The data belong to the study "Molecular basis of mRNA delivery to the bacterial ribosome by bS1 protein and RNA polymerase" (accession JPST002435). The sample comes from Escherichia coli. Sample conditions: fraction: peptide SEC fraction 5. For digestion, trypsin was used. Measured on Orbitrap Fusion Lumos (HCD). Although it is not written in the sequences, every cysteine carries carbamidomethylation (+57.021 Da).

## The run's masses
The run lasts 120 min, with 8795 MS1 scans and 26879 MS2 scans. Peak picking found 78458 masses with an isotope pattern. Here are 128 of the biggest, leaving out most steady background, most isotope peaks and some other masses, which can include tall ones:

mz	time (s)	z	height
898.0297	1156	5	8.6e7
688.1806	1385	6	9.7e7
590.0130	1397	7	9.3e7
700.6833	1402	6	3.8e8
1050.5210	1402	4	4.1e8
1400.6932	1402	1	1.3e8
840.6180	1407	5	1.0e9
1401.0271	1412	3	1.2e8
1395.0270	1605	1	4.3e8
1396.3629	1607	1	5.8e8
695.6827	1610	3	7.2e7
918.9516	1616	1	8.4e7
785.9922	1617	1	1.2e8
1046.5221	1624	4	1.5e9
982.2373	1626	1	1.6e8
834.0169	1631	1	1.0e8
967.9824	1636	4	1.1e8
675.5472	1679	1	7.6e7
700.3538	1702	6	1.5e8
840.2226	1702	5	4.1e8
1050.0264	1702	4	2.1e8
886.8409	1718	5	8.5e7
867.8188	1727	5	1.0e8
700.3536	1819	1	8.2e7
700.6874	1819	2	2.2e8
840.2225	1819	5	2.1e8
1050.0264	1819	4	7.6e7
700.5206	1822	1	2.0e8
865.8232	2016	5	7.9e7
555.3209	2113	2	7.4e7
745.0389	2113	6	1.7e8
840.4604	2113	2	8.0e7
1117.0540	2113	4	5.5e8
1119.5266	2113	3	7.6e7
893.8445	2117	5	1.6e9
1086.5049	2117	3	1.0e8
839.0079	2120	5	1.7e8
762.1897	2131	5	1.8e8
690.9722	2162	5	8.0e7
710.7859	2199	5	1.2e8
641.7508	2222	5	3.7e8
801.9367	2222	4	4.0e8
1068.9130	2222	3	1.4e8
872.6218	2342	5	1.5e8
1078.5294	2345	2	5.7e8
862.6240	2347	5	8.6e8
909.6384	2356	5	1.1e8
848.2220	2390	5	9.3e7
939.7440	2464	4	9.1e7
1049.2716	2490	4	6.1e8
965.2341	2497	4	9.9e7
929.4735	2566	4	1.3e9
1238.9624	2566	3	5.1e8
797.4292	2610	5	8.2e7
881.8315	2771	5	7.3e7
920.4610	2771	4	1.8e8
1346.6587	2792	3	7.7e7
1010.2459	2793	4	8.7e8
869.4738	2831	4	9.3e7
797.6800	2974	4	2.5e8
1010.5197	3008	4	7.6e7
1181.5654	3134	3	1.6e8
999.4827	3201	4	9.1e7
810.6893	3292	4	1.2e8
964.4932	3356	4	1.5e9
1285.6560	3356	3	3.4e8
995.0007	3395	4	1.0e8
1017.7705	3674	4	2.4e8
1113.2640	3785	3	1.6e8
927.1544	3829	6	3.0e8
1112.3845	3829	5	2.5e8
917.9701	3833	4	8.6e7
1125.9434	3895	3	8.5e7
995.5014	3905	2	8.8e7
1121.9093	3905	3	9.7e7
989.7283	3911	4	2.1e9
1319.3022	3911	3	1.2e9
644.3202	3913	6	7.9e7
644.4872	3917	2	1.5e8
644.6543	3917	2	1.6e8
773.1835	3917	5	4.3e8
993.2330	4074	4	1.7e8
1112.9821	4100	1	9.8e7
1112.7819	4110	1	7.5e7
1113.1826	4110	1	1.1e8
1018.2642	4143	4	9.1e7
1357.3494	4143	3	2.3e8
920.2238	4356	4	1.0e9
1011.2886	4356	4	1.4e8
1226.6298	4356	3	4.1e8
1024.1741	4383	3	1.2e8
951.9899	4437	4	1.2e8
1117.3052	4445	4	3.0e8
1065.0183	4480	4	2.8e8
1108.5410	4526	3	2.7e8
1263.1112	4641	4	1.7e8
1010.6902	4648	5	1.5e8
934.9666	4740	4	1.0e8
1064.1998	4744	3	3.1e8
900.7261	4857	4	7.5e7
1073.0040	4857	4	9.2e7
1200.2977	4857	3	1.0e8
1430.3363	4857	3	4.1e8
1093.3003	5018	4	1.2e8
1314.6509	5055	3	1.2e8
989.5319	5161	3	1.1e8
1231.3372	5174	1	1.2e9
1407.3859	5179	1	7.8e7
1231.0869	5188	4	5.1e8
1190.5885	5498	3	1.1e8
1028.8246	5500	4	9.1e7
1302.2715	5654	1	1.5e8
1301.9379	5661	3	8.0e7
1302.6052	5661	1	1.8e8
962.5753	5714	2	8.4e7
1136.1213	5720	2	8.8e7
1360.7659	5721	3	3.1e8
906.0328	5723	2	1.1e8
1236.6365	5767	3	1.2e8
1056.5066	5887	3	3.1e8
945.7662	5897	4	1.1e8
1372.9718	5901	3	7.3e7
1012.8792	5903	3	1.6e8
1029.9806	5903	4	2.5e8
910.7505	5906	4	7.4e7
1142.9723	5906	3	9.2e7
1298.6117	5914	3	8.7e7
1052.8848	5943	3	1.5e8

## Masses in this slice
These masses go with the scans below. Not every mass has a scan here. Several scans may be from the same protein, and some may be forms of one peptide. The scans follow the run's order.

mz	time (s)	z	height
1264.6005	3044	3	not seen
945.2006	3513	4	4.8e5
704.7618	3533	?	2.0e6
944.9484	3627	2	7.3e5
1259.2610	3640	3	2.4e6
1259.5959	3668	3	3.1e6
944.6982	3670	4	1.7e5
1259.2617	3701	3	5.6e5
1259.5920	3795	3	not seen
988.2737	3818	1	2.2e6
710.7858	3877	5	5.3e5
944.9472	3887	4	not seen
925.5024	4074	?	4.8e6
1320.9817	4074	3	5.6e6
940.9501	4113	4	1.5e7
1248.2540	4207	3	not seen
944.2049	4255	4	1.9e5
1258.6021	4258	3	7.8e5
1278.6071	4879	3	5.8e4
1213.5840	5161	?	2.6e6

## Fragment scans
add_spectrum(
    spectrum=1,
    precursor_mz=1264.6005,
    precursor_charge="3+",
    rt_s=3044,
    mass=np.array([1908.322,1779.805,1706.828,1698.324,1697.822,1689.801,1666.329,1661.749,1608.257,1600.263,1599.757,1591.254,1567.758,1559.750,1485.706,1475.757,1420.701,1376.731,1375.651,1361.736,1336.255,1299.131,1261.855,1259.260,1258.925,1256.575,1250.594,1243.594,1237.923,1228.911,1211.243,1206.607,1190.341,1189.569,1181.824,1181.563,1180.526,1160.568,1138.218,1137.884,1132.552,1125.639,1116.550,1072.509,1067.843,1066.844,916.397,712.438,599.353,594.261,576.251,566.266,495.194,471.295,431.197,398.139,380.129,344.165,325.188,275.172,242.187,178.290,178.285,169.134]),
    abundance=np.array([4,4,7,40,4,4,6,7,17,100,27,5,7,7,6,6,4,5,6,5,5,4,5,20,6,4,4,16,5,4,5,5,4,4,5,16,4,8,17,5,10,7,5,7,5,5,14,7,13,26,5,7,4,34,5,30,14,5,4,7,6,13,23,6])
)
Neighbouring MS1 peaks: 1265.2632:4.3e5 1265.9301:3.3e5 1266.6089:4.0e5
Candidate: YSM(ox)PVPMMNIINGGEHADNNVDIQEFM(ox)IQPVGAK - probable
Protein: Enolase (eno, P0A6Q1)
Explained peaks: 275.172 [y3] | 471.295 [y5] | 599.353 [y6] | 712.438 [y7] | 1376.731 [y12] | 1485.706 [y27 2+] | 1599.757 [y29 2+] | 1697.822 [y31 2+] | 398.139 [b3] | 495.194 [b4] | 594.261 [b5] | 1180.526 [b10] | 1567.758 [y29-CH4SO 2+] | 1591.254 [y29-NH3 2+] | 380.129 [b3-H2O] | 431.197 [b4-CH4SO] | 576.251 [b5-H2O] | 566.266 [a5] | 1258.925 [p-NH3 3+] | 325.188 [int QPV] | 344.165 [int M(ox)PV] | 1259.260 [p-NH3 3+ 13C]

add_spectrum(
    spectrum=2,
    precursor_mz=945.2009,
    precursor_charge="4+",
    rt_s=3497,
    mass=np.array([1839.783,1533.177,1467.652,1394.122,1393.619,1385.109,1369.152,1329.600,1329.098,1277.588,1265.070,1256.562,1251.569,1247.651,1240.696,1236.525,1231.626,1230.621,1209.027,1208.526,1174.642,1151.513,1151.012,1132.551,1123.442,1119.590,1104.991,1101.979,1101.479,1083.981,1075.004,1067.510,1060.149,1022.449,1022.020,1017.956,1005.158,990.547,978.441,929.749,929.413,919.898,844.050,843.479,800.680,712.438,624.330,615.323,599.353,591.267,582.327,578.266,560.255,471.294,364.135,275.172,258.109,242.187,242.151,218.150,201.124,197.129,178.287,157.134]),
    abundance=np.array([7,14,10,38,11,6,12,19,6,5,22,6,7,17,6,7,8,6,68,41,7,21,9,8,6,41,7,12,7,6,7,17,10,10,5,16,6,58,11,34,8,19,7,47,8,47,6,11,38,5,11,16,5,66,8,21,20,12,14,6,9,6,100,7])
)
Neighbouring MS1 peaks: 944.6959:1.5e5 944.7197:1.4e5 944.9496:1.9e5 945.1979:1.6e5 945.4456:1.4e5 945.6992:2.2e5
Candidate: YSMPVPMM(ox)NIINGGEHADNNVDIQEFMIQPVGAK at M+2 - uncertain; YSMPVPM(ox)MNIINGGEHADNNVDIQEFMIQPVGAK at M+2 - uncertain
Positional isomers that this scan does not fully resolve.
Protein: Enolase (eno, P0A6Q1)
Explained peaks for the leading candidate: 218.150 [y2] | 275.172 [y3] | 471.294 [y5] | 599.353 [y6] | 712.438 [y7] | 843.479 [y8] | 990.547 [y9] | 1119.590 [y10] | 1247.651 [y11] | 624.330 [y11 2+] | 578.266 [b5] | 1101.479 [b20 2+] | 1151.012 [b21 2+] | 1208.526 [b22 2+] | 1265.070 [b23 2+] | 1329.098 [b24 2+] | 1393.619 [b25 2+] | 201.124 [y2-NH3] | 582.327 [y6-NH3] | 1230.621 [y11-NH3] | 615.323 [y11-H2O 2+] | 364.135 [b3-H2O] | 560.255 [b5-H2O] | 1256.562 [b23-NH3 2+] | 1385.109 [b25-NH3 2+] | 197.129 [int PV] | 242.151 [int IQ] | 258.109 [int QE] | 1101.979 [b20 2+ 13C] | 1151.513 [b21 2+ 13C] | 1209.027 [b22 2+ 13C] | 1231.626 [y11-NH3 13C] | 1329.600 [b24 2+ 13C] | 1394.122 [b25 2+ 13C]

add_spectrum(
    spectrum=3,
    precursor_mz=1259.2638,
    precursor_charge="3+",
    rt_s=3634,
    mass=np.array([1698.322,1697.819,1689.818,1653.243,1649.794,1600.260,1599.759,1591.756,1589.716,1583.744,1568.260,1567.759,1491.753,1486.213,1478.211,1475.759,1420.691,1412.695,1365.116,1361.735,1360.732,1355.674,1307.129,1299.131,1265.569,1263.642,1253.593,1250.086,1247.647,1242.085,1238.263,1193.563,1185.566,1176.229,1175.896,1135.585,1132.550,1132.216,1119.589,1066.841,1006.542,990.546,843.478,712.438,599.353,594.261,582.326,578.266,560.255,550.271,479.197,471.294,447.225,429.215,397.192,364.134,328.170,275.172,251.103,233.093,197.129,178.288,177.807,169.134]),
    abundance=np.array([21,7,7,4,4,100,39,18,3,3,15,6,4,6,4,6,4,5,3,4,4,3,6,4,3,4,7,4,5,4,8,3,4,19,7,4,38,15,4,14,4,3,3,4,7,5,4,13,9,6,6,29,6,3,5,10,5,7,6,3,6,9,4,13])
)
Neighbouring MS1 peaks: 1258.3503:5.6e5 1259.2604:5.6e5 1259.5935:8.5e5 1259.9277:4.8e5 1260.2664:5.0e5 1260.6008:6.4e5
Relative to scan 1, the neutral mass is about 16.01 Da lighter. Shared peaks include that scan's y3, y5, y6, y7, y29 2+ and y31 2+. Moved by the same mass: that scan's y12 to 1360.732.
Candidate: YSMPVPMM(ox)NIINGGEHADNNVDIQEFMIQPVGAK - uncertain; YSMPVPM(ox)MNIINGGEHADNNVDIQEFMIQPVGAK - outside chance
Positional isomers that this scan does not fully resolve.
Protein: Enolase (eno, P0A6Q1)
Explained peaks for the leading candidate: 275.172 [y3] | 471.294 [y5] | 599.353 [y6] | 712.438 [y7] | 843.478 [y8] | 990.546 [y9] | 1119.589 [y10] | 1247.647 [y11] | 1360.732 [y12] | 1475.759 [y13] | 1242.085 [y23 2+] | 1599.759 [y29 2+] | 1697.819 [y31 2+] | 1132.216 [y31 3+] | 1175.896 [y32 3+] | 251.103 [b2] | 479.197 [b4] | 578.266 [b5] | 1653.243 [b29 2+] | 582.326 [y6-NH3] | 1567.759 [y29-CH4SO 2+] | 233.093 [b2-H2O] | 364.134 [b3-H2O] | 560.255 [b5-H2O] | 550.271 [a5] | 1253.593 [p-NH3 3+] | 328.170 [int MPV] | 1132.550 [y31 3+ 13C] | 1176.229 [y32 3+ 13C] | 1361.735 [y12 13C] | 1568.260 [y29-CH4SO 2+ 13C] | 1600.260 [y29 2+ 13C] | 1698.322 [y31 2+ 13C]

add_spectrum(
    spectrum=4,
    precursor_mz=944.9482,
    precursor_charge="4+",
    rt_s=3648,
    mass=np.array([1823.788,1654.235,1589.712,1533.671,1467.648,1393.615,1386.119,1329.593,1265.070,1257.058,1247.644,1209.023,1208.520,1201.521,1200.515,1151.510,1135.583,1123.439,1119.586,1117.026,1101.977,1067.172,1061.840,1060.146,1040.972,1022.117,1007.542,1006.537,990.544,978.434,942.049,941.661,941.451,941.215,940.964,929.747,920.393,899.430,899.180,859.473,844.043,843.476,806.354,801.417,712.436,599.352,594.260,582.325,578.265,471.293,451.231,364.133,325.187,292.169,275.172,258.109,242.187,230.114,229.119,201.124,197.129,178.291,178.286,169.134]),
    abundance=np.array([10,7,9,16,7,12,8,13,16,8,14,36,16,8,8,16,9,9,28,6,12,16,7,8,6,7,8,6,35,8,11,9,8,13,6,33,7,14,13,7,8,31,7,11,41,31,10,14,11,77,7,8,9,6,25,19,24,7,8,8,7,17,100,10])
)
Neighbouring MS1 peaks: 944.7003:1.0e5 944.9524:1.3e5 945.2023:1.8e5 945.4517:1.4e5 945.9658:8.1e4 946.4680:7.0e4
Candidate: YSMPVPMM(ox)NIINGGEHADNNVDIQEFMIQPVGAK at M+1 - outside chance; YSMPVPMM(ox)NIIN(deam)GGEHADNNVDIQEFMIQPVGAK - outside chance; YSMPVPM(ox)MNIIN(deam)GGEHADNNVDIQEFMIQPVGAK - outside chance; YSMPVPMM(ox)N(deam)IINGGEHADNNVDIQEFMIQPVGAK - outside chance
Protein: Enolase (eno, P0A6Q1), if the peptide is right
Explained peaks for the leading candidate: 275.172 [y3] | 471.293 [y5] | 599.352 [y6] | 712.436 [y7] | 843.476 [y8] | 990.544 [y9] | 1119.586 [y10] | 1247.644 [y11] | 578.265 [b5] | 806.354 [b7] | 1208.520 [b22 2+] | 1265.070 [b23 2+] | 1393.615 [b25 2+] | 201.124 [y2-NH3] | 582.325 [y6-NH3] | 364.133 [b3-H2O] | 978.434 [b18-H2O 2+] | 325.187 [int QPV] | 1209.023 [b22 2+ 13C]

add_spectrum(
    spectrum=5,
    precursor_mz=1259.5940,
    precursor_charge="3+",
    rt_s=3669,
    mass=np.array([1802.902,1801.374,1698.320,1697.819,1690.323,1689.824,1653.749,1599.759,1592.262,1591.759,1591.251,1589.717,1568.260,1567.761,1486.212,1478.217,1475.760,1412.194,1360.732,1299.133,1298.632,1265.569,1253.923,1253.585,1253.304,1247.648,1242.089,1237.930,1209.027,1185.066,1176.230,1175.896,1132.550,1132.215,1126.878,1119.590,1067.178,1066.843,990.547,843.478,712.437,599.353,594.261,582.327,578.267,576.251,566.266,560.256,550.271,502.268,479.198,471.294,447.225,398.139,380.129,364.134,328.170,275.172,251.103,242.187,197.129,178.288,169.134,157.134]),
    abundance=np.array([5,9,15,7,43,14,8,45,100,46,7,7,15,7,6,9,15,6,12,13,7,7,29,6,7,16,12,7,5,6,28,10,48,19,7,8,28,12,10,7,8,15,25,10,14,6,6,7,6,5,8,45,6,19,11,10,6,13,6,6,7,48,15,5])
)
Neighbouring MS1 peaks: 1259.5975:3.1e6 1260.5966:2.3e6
Compared with scan 1, the neutral mass is about 15.02 Da lighter. The peaks in common include scan 1's b3, b5, y3, y5, y6 and y7. Moved by the same mass, divided by the ion's charge: scan 1's y27 2+ to 1478.217, y29 2+ to 1592.262, y31 2+ to 1690.323.
Candidate: YSM(ox)PVPMMN(deam)IINGGEHADNNVDIQEFMIQPVGAK - probable; YSMPVPM(ox)MNIINGGEHADNNVDIQEFMIQPVGAK at M+1 - outside chance
Protein: Enolase (eno, P0A6Q1)
Explained peaks for the leading candidate: 275.172 [y3] | 471.294 [y5] | 599.353 [y6] | 712.437 [y7] | 843.478 [y8] | 990.547 [y9] | 1119.590 [y10] | 1247.648 [y11] | 1360.732 [y12] | 1475.760 [y13] | 1802.902 [y16] | 1185.066 [y22 2+] | 1242.089 [y23 2+] | 1298.632 [y24 2+] | 1478.217 [y27 2+] | 1592.262 [y29 2+] | 1690.323 [y31 2+] | 1176.230 [y32 3+] | 251.103 [b2] | 398.139 [b3] | 594.261 [b5] | 1209.027 [b22 2+] | 1265.569 [b23 2+] | 1589.717 [b28 2+] | 1653.749 [b29 2+] | 582.327 [y6-NH3] | 380.129 [b3-H2O] | 576.251 [b5-H2O] | 566.266 [a5] | 1253.585 [p-H2O 3+] | 1253.923 [p-NH3 3+] | 169.134 [int PV-CO] | 197.129 [int PV] | 328.170 [int VPM] | 1299.133 [y24 2+ 13C]

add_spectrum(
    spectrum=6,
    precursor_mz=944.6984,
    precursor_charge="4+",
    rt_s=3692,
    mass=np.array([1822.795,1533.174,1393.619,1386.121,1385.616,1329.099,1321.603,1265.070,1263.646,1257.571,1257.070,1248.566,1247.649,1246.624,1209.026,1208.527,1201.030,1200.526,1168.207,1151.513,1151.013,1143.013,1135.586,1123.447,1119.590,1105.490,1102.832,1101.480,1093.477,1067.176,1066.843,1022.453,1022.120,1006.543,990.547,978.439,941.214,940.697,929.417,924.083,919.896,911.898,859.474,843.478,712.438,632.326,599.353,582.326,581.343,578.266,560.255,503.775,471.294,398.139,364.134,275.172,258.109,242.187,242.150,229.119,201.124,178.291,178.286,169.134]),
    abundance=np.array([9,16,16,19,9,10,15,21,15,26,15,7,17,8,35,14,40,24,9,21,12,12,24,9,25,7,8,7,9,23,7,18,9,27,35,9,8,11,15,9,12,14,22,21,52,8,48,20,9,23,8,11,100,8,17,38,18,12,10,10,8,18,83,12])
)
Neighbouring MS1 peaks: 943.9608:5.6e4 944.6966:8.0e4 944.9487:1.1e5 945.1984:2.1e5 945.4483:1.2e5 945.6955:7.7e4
Relative to scan 1, the neutral mass is about 16.02 Da lighter. The peaks in common include that scan's y3, y5, y6 and y7.
Candidate: YSMPVPMMNIINGGEHADNNVDIQEFM(ox)IQPVGAK - uncertain; YSMPVPMM(ox)NIINGGEHADNNVDIQEFMIQPVGAK - outside chance; YSMPVPM(ox)MNIINGGEHADNNVDIQEFMIQPVGAK - outside chance
Positional isomers that this scan does not fully resolve.
Protein: Enolase (eno, P0A6Q1)
Explained peaks for the leading candidate: 275.172 [y3] | 471.294 [y5] | 599.353 [y6] | 712.438 [y7] | 859.474 [y8] | 1006.543 [y9] | 503.775 [y9 2+] | 1135.586 [y10] | 1263.646 [y11] | 632.326 [y11 2+] | 1066.843 [y29 3+] | 578.266 [b5] | 1093.477 [b20 2+] | 1143.013 [b21 2+] | 1200.526 [b22 2+] | 1257.070 [b23 2+] | 1385.616 [b25 2+] | 201.124 [y2-NH3] | 582.326 [y6-NH3] | 1246.624 [y11-NH3] | 364.134 [b3-H2O] | 560.255 [b5-H2O] | 1248.566 [b23-NH3 2+] | 229.119 [int DI] | 242.150 [int IQ] | 258.109 [int QE] | 1067.176 [y29 3+ 13C] | 1201.030 [b22 2+ 13C] | 1257.571 [b23 2+ 13C] | 1386.121 [b25 2+ 13C]

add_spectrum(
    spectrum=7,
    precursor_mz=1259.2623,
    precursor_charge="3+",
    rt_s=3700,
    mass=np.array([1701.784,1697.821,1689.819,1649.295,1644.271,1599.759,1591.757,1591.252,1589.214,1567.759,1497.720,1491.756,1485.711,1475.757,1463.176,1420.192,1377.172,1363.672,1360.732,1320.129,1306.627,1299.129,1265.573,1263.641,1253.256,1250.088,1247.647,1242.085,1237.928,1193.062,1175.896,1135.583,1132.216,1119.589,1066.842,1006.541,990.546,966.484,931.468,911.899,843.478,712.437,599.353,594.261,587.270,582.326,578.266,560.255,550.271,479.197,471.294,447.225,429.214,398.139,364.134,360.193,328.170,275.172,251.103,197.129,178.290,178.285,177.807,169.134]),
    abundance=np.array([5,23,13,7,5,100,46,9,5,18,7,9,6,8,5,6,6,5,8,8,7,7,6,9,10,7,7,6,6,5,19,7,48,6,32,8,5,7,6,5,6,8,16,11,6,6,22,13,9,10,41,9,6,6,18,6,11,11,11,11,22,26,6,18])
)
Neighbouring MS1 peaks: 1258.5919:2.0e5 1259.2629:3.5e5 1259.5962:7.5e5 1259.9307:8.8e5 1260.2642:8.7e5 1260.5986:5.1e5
Against scan 1, this peptide measures about 16.01 Da lighter. Shared peaks include that scan's y3, y5, y6, y7, y27 2+, y29 2+ and y31 2+.
Candidate: YSMPVPMMNIINGGEHADNNVDIQEFM(ox)IQPVGAK - favoured; YSMPVPMM(ox)NIINGGEHADNNVDIQEFMIQPVGAK - outside chance; YSMPVPMMNIINGGEH(ox)ADNNVDIQEFMIQPVGAK - outside chance
Positional isomers that this scan does not fully resolve.
Protein: Enolase (eno, P0A6Q1)
Explained peaks for the leading candidate: 275.172 [y3] | 471.294 [y5] | 599.353 [y6] | 712.437 [y7] | 1006.541 [y9] | 1135.583 [y10] | 1263.641 [y11] | 1491.756 [y13] | 1193.062 [y22 2+] | 1250.088 [y23 2+] | 1306.627 [y24 2+] | 1420.192 [y26 2+] | 1485.711 [y27 2+] | 1599.759 [y29 2+] | 1649.295 [y30 2+] | 1697.821 [y31 2+] | 1132.216 [y31 3+] | 1175.896 [y32 3+] | 251.103 [b2] | 479.197 [b4] | 578.266 [b5] | 1589.214 [b28 2+] | 1701.784 [b30 2+] | 582.326 [y6-NH3] | 1567.759 [y29-CH4SO 2+] | 1591.252 [y29-NH3 2+] | 364.134 [b3-H2O] | 560.255 [b5-H2O] | 550.271 [a5] | 1237.928 [p-CH4SO 3+] | 1253.256 [p-H2O 3+] | 169.134 [int PV-CO] | 197.129 [int PV] | 328.170 [int MPV] | 587.270 [int PMMNI]

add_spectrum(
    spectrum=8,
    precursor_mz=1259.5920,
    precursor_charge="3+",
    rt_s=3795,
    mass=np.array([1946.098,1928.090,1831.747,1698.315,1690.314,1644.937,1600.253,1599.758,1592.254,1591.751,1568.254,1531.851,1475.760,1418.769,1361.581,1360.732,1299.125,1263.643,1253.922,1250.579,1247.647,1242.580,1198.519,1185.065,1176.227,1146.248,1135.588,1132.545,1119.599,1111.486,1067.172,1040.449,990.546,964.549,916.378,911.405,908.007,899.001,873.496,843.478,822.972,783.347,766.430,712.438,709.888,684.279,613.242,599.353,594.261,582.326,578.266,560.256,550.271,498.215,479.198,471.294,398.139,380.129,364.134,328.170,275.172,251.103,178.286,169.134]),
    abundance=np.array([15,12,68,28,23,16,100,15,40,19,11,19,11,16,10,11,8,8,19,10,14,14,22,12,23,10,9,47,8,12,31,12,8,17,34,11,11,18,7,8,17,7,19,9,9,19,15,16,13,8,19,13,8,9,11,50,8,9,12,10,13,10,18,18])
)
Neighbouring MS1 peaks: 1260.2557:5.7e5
Same precursor as scan 5, but 2 min later. A modification may sit on another residue here, which would move the fragments between the two sites. Recurring here: that scan's y8, y9, y10, y11, y12, y13, y22 2+ and y32 3+.
Candidate: YSMPVPMM(ox)NIIN(deam)GGEHADNNVDIQEFMIQPVGAK - uncertain; YSMPVPM(ox)MNIIN(deam)GGEHADNNVDIQEFMIQPVGAK - outside chance; YSM(ox)PVPMMNIIN(deam)GGEHADNNVDIQEFMIQPVGAK - outside chance
Positional isomers that this scan does not fully resolve.
Protein: Enolase (eno, P0A6Q1)
Explained peaks for the leading candidate: 275.172 [y3] | 471.294 [y5] | 599.353 [y6] | 712.438 [y7] | 843.478 [y8] | 990.546 [y9] | 1119.599 [y10] | 1247.647 [y11] | 1360.732 [y12] | 1475.760 [y13] | 1185.065 [y22 2+] | 1242.580 [y23 2+] | 1299.125 [y24 2+] | 1600.253 [y29 2+] | 1698.315 [y31 2+] | 1132.545 [y31 3+] | 1176.227 [y32 3+] | 251.103 [b2] | 479.198 [b4] | 578.266 [b5] | 582.326 [y6-NH3] | 1568.254 [y29-CH4SO 2+] | 1591.751 [y29-NH3 2+] | 364.134 [b3-H2O] | 560.256 [b5-H2O] | 550.271 [a5] | 1253.922 [p-NH3 3+] | 328.170 [int MPV] | 1592.254 [y29-NH3 2+ 13C]

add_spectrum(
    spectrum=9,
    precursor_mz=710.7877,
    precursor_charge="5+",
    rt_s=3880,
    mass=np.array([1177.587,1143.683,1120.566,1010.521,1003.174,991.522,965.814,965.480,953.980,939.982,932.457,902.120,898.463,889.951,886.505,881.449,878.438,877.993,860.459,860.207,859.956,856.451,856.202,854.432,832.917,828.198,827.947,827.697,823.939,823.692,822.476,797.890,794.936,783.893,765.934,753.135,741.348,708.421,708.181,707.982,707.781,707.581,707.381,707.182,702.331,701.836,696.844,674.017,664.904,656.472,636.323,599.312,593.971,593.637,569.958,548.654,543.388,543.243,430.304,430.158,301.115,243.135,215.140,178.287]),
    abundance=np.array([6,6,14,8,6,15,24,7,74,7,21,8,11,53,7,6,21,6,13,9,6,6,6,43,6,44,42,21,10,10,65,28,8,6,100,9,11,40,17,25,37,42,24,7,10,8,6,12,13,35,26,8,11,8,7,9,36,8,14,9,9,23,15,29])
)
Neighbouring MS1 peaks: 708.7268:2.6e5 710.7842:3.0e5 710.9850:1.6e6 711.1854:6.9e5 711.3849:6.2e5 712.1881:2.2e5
Candidate: LEMYLHEAQTHQLLAQLDSGKLDCVILALVK - probable
Protein: Hydrogen peroxide-inducible genes activator (oxyR, P0ACQ6)
Explained peaks: 430.304 [y4] | 543.388 [y5] | 656.472 [y6] | 1143.683 [y10] | 664.904 [y12 2+] | 708.421 [y13 2+] | 765.934 [y14 2+] | 822.476 [y15 2+] | 548.654 [y15 3+] | 886.505 [y16 2+] | 243.135 [b2] | 741.348 [b12 2+] | 797.890 [b13 2+] | 854.432 [b14 2+] | 569.958 [b14 3+] | 889.951 [b15 2+] | 593.637 [b15 3+] | 953.980 [b16 2+] | 636.323 [b16 3+] | 1010.521 [b17 2+] | 674.017 [b17 3+] | 932.457 [b24 3+] | 965.480 [b25 3+] | 1003.174 [b26 3+] | 877.993 [y16-NH3 2+] | 215.140 [a2] | 707.182 [p-H2O 5+] | 707.381 [p-NH3 5+] | 593.971 [b15 3+ 13C] | 707.581 [p-NH3 5+ 13C] | 707.781 [p-NH3 5+ 13C2] | 707.982 [p-NH3 5+ 13C3]

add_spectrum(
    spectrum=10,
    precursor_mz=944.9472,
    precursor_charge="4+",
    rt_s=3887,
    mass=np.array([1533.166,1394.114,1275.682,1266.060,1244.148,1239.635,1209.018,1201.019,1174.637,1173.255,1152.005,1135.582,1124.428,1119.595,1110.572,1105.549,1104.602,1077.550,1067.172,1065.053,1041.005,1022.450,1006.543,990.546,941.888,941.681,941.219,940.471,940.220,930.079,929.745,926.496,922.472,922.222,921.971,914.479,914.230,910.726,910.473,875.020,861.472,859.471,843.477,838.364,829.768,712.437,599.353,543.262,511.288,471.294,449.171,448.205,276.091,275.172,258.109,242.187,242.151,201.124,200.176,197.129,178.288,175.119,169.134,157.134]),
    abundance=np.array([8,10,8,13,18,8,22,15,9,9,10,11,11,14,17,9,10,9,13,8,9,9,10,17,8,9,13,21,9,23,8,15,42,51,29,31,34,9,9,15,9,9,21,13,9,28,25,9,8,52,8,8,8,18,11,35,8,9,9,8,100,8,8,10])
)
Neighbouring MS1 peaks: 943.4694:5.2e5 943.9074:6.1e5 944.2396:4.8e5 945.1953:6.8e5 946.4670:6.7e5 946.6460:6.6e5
Candidate: YSMPVPM(ox)MNIIN(deam)GGEHADNNVDIQEFMIQPVGAK - uncertain; YSMPVPM(ox)MN(deam)IINGGEHADNNVDIQEFMIQPVGAK - outside chance; YSMPVPM(ox)MNIINGGEHADNN(deam)VDIQEFMIQPVGAK - outside chance; YSMPVPMM(ox)NIINGGEHADNN(deam)VDIQEFMIQPVGAK - outside chance
Positional isomers that this scan does not fully resolve.
Protein: Enolase (eno, P0A6Q1), if the peptide is right
Explained peaks for the leading candidate: 275.172 [y3] | 471.294 [y5] | 599.353 [y6] | 712.437 [y7] | 843.477 [y8] | 990.546 [y9] | 1119.595 [y10] | 1067.172 [y29 3+] | 1209.018 [b22 2+] | 1394.114 [b25 2+] | 1533.166 [b27 2+] | 201.124 [y2-NH3]

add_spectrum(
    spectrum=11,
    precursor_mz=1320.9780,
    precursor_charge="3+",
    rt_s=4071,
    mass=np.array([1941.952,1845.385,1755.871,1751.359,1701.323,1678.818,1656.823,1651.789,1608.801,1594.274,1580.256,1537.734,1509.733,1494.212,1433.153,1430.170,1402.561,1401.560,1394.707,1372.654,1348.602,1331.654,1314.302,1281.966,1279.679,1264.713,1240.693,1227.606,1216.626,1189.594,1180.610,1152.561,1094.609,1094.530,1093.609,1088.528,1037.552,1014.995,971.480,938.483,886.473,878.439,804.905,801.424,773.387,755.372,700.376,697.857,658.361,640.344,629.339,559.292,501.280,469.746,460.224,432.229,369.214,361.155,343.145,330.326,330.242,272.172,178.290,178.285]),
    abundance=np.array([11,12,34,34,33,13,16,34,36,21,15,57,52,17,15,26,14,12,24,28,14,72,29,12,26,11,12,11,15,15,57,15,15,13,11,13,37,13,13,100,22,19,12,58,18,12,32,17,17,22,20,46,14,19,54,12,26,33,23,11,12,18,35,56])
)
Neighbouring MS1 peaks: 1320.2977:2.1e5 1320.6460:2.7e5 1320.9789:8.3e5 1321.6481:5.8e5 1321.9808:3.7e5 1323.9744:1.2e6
Candidate: not identified

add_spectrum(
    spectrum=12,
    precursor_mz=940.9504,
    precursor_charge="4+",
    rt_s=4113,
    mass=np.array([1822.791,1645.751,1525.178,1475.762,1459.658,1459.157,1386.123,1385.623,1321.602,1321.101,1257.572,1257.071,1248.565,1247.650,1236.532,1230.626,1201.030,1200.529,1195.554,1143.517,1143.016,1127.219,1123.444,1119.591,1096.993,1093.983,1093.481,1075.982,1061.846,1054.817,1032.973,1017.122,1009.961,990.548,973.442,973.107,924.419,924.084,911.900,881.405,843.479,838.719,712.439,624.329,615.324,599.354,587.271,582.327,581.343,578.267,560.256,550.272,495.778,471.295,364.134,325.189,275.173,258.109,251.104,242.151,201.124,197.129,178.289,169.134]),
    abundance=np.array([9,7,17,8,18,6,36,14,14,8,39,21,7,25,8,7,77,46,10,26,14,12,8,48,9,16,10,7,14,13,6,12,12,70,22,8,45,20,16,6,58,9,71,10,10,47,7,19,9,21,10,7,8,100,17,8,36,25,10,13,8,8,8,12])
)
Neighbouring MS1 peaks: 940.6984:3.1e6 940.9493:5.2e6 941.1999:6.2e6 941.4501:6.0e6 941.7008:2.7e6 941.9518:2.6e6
Candidate: YSMPVPMMNIINGGEHADNNVDIQEFMIQPVGAK at M+1 - probable
Protein: Enolase (eno, P0A6Q1)
Explained peaks: 275.173 [y3] | 471.295 [y5] | 599.354 [y6] | 712.439 [y7] | 843.479 [y8] | 990.548 [y9] | 495.778 [y9 2+] | 1119.591 [y10] | 1247.650 [y11] | 624.329 [y11 2+] | 1475.762 [y13] | 251.104 [b2] | 578.267 [b5] | 1093.481 [b20 2+] | 1143.016 [b21 2+] | 1200.529 [b22 2+] | 1257.071 [b23 2+] | 1321.101 [b24 2+] | 1385.623 [b25 2+] | 1459.157 [b26 2+] | 201.124 [y2-NH3] | 582.327 [y6-NH3] | 1230.626 [y11-NH3] | 615.324 [y11-H2O 2+] | 364.134 [b3-H2O] | 560.256 [b5-H2O] | 1248.565 [b23-NH3 2+] | 550.272 [a5] | 169.134 [int PV-CO] | 197.129 [int PV] | 242.151 [int IQ] | 258.109 [int QE] | 325.189 [int QPV] | 587.271 [int PMMNI] | 1093.983 [b20 2+ 13C] | 1143.517 [b21 2+ 13C] | 1201.030 [b22 2+ 13C] | 1257.572 [b23 2+ 13C] | 1321.602 [b24 2+ 13C] | 1386.123 [b25 2+ 13C] | 1459.658 [b26 2+ 13C]

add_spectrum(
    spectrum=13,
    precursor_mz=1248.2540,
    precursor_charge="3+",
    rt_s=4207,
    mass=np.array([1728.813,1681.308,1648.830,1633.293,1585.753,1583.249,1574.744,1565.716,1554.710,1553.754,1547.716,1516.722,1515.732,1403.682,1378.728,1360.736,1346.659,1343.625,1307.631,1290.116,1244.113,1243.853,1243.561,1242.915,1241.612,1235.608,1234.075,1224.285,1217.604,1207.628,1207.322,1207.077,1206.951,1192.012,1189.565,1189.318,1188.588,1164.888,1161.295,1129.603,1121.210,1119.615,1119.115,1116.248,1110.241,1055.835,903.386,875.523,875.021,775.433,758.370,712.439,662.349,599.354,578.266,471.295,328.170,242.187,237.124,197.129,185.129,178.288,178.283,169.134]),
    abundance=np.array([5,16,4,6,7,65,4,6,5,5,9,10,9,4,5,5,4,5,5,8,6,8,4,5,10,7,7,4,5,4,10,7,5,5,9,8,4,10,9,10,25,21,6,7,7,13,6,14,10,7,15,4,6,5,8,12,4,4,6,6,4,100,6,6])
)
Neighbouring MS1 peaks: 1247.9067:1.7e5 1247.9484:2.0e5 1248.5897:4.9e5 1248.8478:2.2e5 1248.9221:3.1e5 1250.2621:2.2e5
Candidate: YSMPVPMMNIINGGEHADN(-nh3)NVDIQEFMIQPVGAK - outside chance; YSMPVPMMNIINGGEHADNN(-nh3)VDIQEFMIQPVGAK - outside chance; YSMPVPMMNIIN(-nh3)GGEHADNNVDIQEFMIQPVGAK - outside chance
Positional isomers that this scan does not fully resolve.
Protein: Enolase (eno, P0A6Q1), if the peptide is right
Explained peaks for the leading candidate: 471.295 [y5] | 599.354 [y6] | 712.439 [y7] | 1360.736 [y12] | 1290.116 [y24 2+] | 1346.659 [y25 2+] | 1403.682 [y26 2+] | 1583.249 [y29 2+] | 1681.308 [y31 2+] | 1121.210 [y31 3+] | 1164.888 [y32 3+] | 578.266 [b5] | 1192.012 [b22 2+] | 1574.744 [y29-NH3 2+] | 328.170 [int MPV]

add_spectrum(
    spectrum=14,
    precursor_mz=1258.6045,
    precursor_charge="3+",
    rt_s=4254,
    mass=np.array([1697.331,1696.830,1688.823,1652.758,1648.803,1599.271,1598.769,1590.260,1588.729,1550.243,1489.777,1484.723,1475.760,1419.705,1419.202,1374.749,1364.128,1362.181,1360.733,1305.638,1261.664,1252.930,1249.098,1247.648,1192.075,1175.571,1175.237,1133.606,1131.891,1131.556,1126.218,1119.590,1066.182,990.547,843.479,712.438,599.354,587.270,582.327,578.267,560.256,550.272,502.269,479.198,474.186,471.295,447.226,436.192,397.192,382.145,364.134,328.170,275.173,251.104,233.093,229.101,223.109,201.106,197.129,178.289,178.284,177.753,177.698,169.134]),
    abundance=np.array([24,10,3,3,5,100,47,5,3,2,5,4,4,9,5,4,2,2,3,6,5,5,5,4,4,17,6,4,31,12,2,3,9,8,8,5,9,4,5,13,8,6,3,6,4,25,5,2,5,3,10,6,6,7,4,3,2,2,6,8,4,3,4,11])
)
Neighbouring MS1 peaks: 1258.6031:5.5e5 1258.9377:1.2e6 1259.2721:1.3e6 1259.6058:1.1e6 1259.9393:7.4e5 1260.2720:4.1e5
Relative to scan 1, the neutral mass is about 17.99 Da lighter. Recurring here: that scan's y3, y5, y6 and y7.
Candidate: YSMPVPMMNIINGGEHADNNVDIQE(me)FMIQPVGAK - uncertain; YSMPVPMMNIINGGE(me)HADNNVDIQEFMIQPVGAK - outside chance; YSMPVPMMNIINGGEHADNNVD(me)IQEFMIQPVGAK - outside chance; YSMPVPMMNIINGGEHAD(me)NNVDIQEFMIQPVGAK - outside chance
Positional isomers that this scan does not fully resolve.
Protein: Enolase (eno, P0A6Q1)
Explained peaks for the leading candidate: 275.173 [y3] | 471.295 [y5] | 599.354 [y6] | 712.438 [y7] | 843.479 [y8] | 990.547 [y9] | 1133.606 [y10] | 1261.664 [y11] | 1374.749 [y12] | 1489.777 [y13] | 1192.075 [y22 2+] | 1249.098 [y23 2+] | 1305.638 [y24 2+] | 1362.181 [y25 2+] | 1419.202 [y26 2+] | 1484.723 [y27 2+] | 1550.243 [y28 2+] | 1598.769 [y29 2+] | 1696.830 [y31 2+] | 1131.556 [y31 3+] | 1175.237 [y32 3+] | 251.104 [b2] | 382.145 [b3] | 479.198 [b4] | 578.267 [b5] | 582.327 [y6-NH3] | 1590.260 [y29-NH3 2+] | 233.093 [b2-H2O] | 364.134 [b3-H2O] | 560.256 [b5-H2O] | 223.109 [a2] | 550.272 [a5] | 1252.930 [p-NH3 3+] | 169.134 [int PV-CO] | 197.129 [int PV] | 201.106 [int MP-CO] | 229.101 [int MP] | 328.170 [int MPV] | 474.186 [int PMMN] | 587.270 [int PMMNI] | 1131.891 [y31 3+ 13C] | 1175.571 [y32 3+ 13C] | 1419.705 [y26 2+ 13C] | 1599.271 [y29 2+ 13C] | 1697.331 [y31 2+ 13C]

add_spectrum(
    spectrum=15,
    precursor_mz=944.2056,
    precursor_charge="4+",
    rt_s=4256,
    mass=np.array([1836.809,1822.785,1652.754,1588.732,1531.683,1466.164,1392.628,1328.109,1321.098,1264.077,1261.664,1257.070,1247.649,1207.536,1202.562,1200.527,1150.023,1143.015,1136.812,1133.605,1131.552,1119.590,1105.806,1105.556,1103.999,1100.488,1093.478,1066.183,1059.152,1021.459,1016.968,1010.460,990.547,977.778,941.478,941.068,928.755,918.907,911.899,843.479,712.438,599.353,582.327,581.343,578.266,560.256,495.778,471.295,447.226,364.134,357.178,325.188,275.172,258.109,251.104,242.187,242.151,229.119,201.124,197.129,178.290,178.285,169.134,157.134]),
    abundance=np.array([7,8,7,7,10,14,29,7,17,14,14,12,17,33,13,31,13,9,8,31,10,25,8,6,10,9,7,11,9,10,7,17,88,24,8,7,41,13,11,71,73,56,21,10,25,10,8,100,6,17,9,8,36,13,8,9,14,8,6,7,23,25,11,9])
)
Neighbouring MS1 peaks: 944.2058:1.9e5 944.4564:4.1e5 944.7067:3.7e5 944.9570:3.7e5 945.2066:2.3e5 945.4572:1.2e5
Candidate: YSMPVPMMNIINGGE(me)HADNNVDIQEFMIQPVGAK - outside chance; YSMPVPMMNIINGGEHADNNVDIQE(me)FMIQPVGAK - outside chance; YSMPVPMMNIINGGEHAD(me)NNVDIQEFMIQPVGAK - outside chance
Positional isomers that this scan does not fully resolve.
Protein: Enolase (eno, P0A6Q1), if the peptide is right
Explained peaks for the leading candidate: 275.172 [y3] | 471.295 [y5] | 599.353 [y6] | 712.438 [y7] | 843.479 [y8] | 990.547 [y9] | 495.778 [y9 2+] | 1119.590 [y10] | 1247.649 [y11] | 1066.183 [y29 3+] | 1131.552 [y31 3+] | 251.104 [b2] | 578.266 [b5] | 1100.488 [b20 2+] | 1150.023 [b21 2+] | 1207.536 [b22 2+] | 1264.077 [b23 2+] | 1328.109 [b24 2+] | 1392.628 [b25 2+] | 1466.164 [b26 2+] | 1531.683 [b27 2+] | 201.124 [y2-NH3] | 582.327 [y6-NH3] | 364.134 [b3-H2O] | 560.256 [b5-H2O] | 169.134 [int PV-CO] | 197.129 [int PV] | 229.119 [int DI] | 242.151 [int IQ] | 258.109 [int QE] | 325.188 [int QPV] | 357.178 [int DIQ]

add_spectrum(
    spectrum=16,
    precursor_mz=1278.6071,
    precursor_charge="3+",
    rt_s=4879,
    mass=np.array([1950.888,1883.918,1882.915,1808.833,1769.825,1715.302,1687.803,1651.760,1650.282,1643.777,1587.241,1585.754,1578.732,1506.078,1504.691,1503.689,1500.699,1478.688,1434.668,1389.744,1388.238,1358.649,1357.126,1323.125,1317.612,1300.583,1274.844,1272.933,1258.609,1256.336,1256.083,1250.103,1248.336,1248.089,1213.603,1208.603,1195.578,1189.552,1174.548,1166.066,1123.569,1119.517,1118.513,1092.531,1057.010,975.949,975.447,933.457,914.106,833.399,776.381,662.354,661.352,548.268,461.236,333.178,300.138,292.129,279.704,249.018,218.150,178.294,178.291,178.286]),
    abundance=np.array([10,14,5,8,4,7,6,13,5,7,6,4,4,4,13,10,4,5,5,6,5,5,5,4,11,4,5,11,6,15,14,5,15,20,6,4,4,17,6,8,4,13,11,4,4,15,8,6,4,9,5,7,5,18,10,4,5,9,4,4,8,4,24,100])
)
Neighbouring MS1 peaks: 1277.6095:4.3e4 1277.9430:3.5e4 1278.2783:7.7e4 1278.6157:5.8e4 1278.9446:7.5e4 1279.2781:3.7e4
Candidate: unassigned

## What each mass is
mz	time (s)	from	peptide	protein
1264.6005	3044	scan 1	YSM(ox)PVPMMNIINGGEHADNNVDIQEFM(ox)IQPVGAK	eno
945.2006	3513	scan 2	YSMPVPMM(ox)NIINGGEHADNNVDIQEFMIQPVGAK at M+2 (site uncertain)	eno
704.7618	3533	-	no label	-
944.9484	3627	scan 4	YSMPVPMM(ox)NIINGGEHADNNVDIQEFMIQPVGAK at M+1 (only a guess)	eno, if the peptide is right
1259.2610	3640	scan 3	YSMPVPMM(ox)NIINGGEHADNNVDIQEFMIQPVGAK (site uncertain)	eno
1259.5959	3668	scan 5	YSM(ox)PVPMMN(deam)IINGGEHADNNVDIQEFMIQPVGAK (modification uncertain)	eno
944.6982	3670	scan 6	YSMPVPMMNIINGGEHADNNVDIQEFM(ox)IQPVGAK (site uncertain)	eno
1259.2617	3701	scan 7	YSMPVPMMNIINGGEHADNNVDIQEFM(ox)IQPVGAK (site uncertain)	eno
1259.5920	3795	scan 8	YSMPVPMM(ox)NIIN(deam)GGEHADNNVDIQEFMIQPVGAK (site uncertain)	eno
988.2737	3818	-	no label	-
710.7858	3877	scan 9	LEMYLHEAQTHQLLAQLDSGKLDCVILALVK	oxyR
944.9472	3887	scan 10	YSMPVPM(ox)MNIIN(deam)GGEHADNNVDIQEFMIQPVGAK (only a guess)	eno, if the peptide is right
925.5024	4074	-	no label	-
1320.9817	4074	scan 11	no label	-
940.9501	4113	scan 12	YSMPVPMMNIINGGEHADNNVDIQEFMIQPVGAK at M+1	eno
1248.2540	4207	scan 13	YSMPVPMMNIINGGEHADN(-nh3)NVDIQEFMIQPVGAK (only a guess)	eno, if the peptide is right
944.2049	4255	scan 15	YSMPVPMMNIINGGE(me)HADNNVDIQEFMIQPVGAK (only a guess)	eno, if the peptide is right
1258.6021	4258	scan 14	YSMPVPMMNIINGGEHADNNVDIQE(me)FMIQPVGAK (site uncertain)	eno
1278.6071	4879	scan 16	no label	-
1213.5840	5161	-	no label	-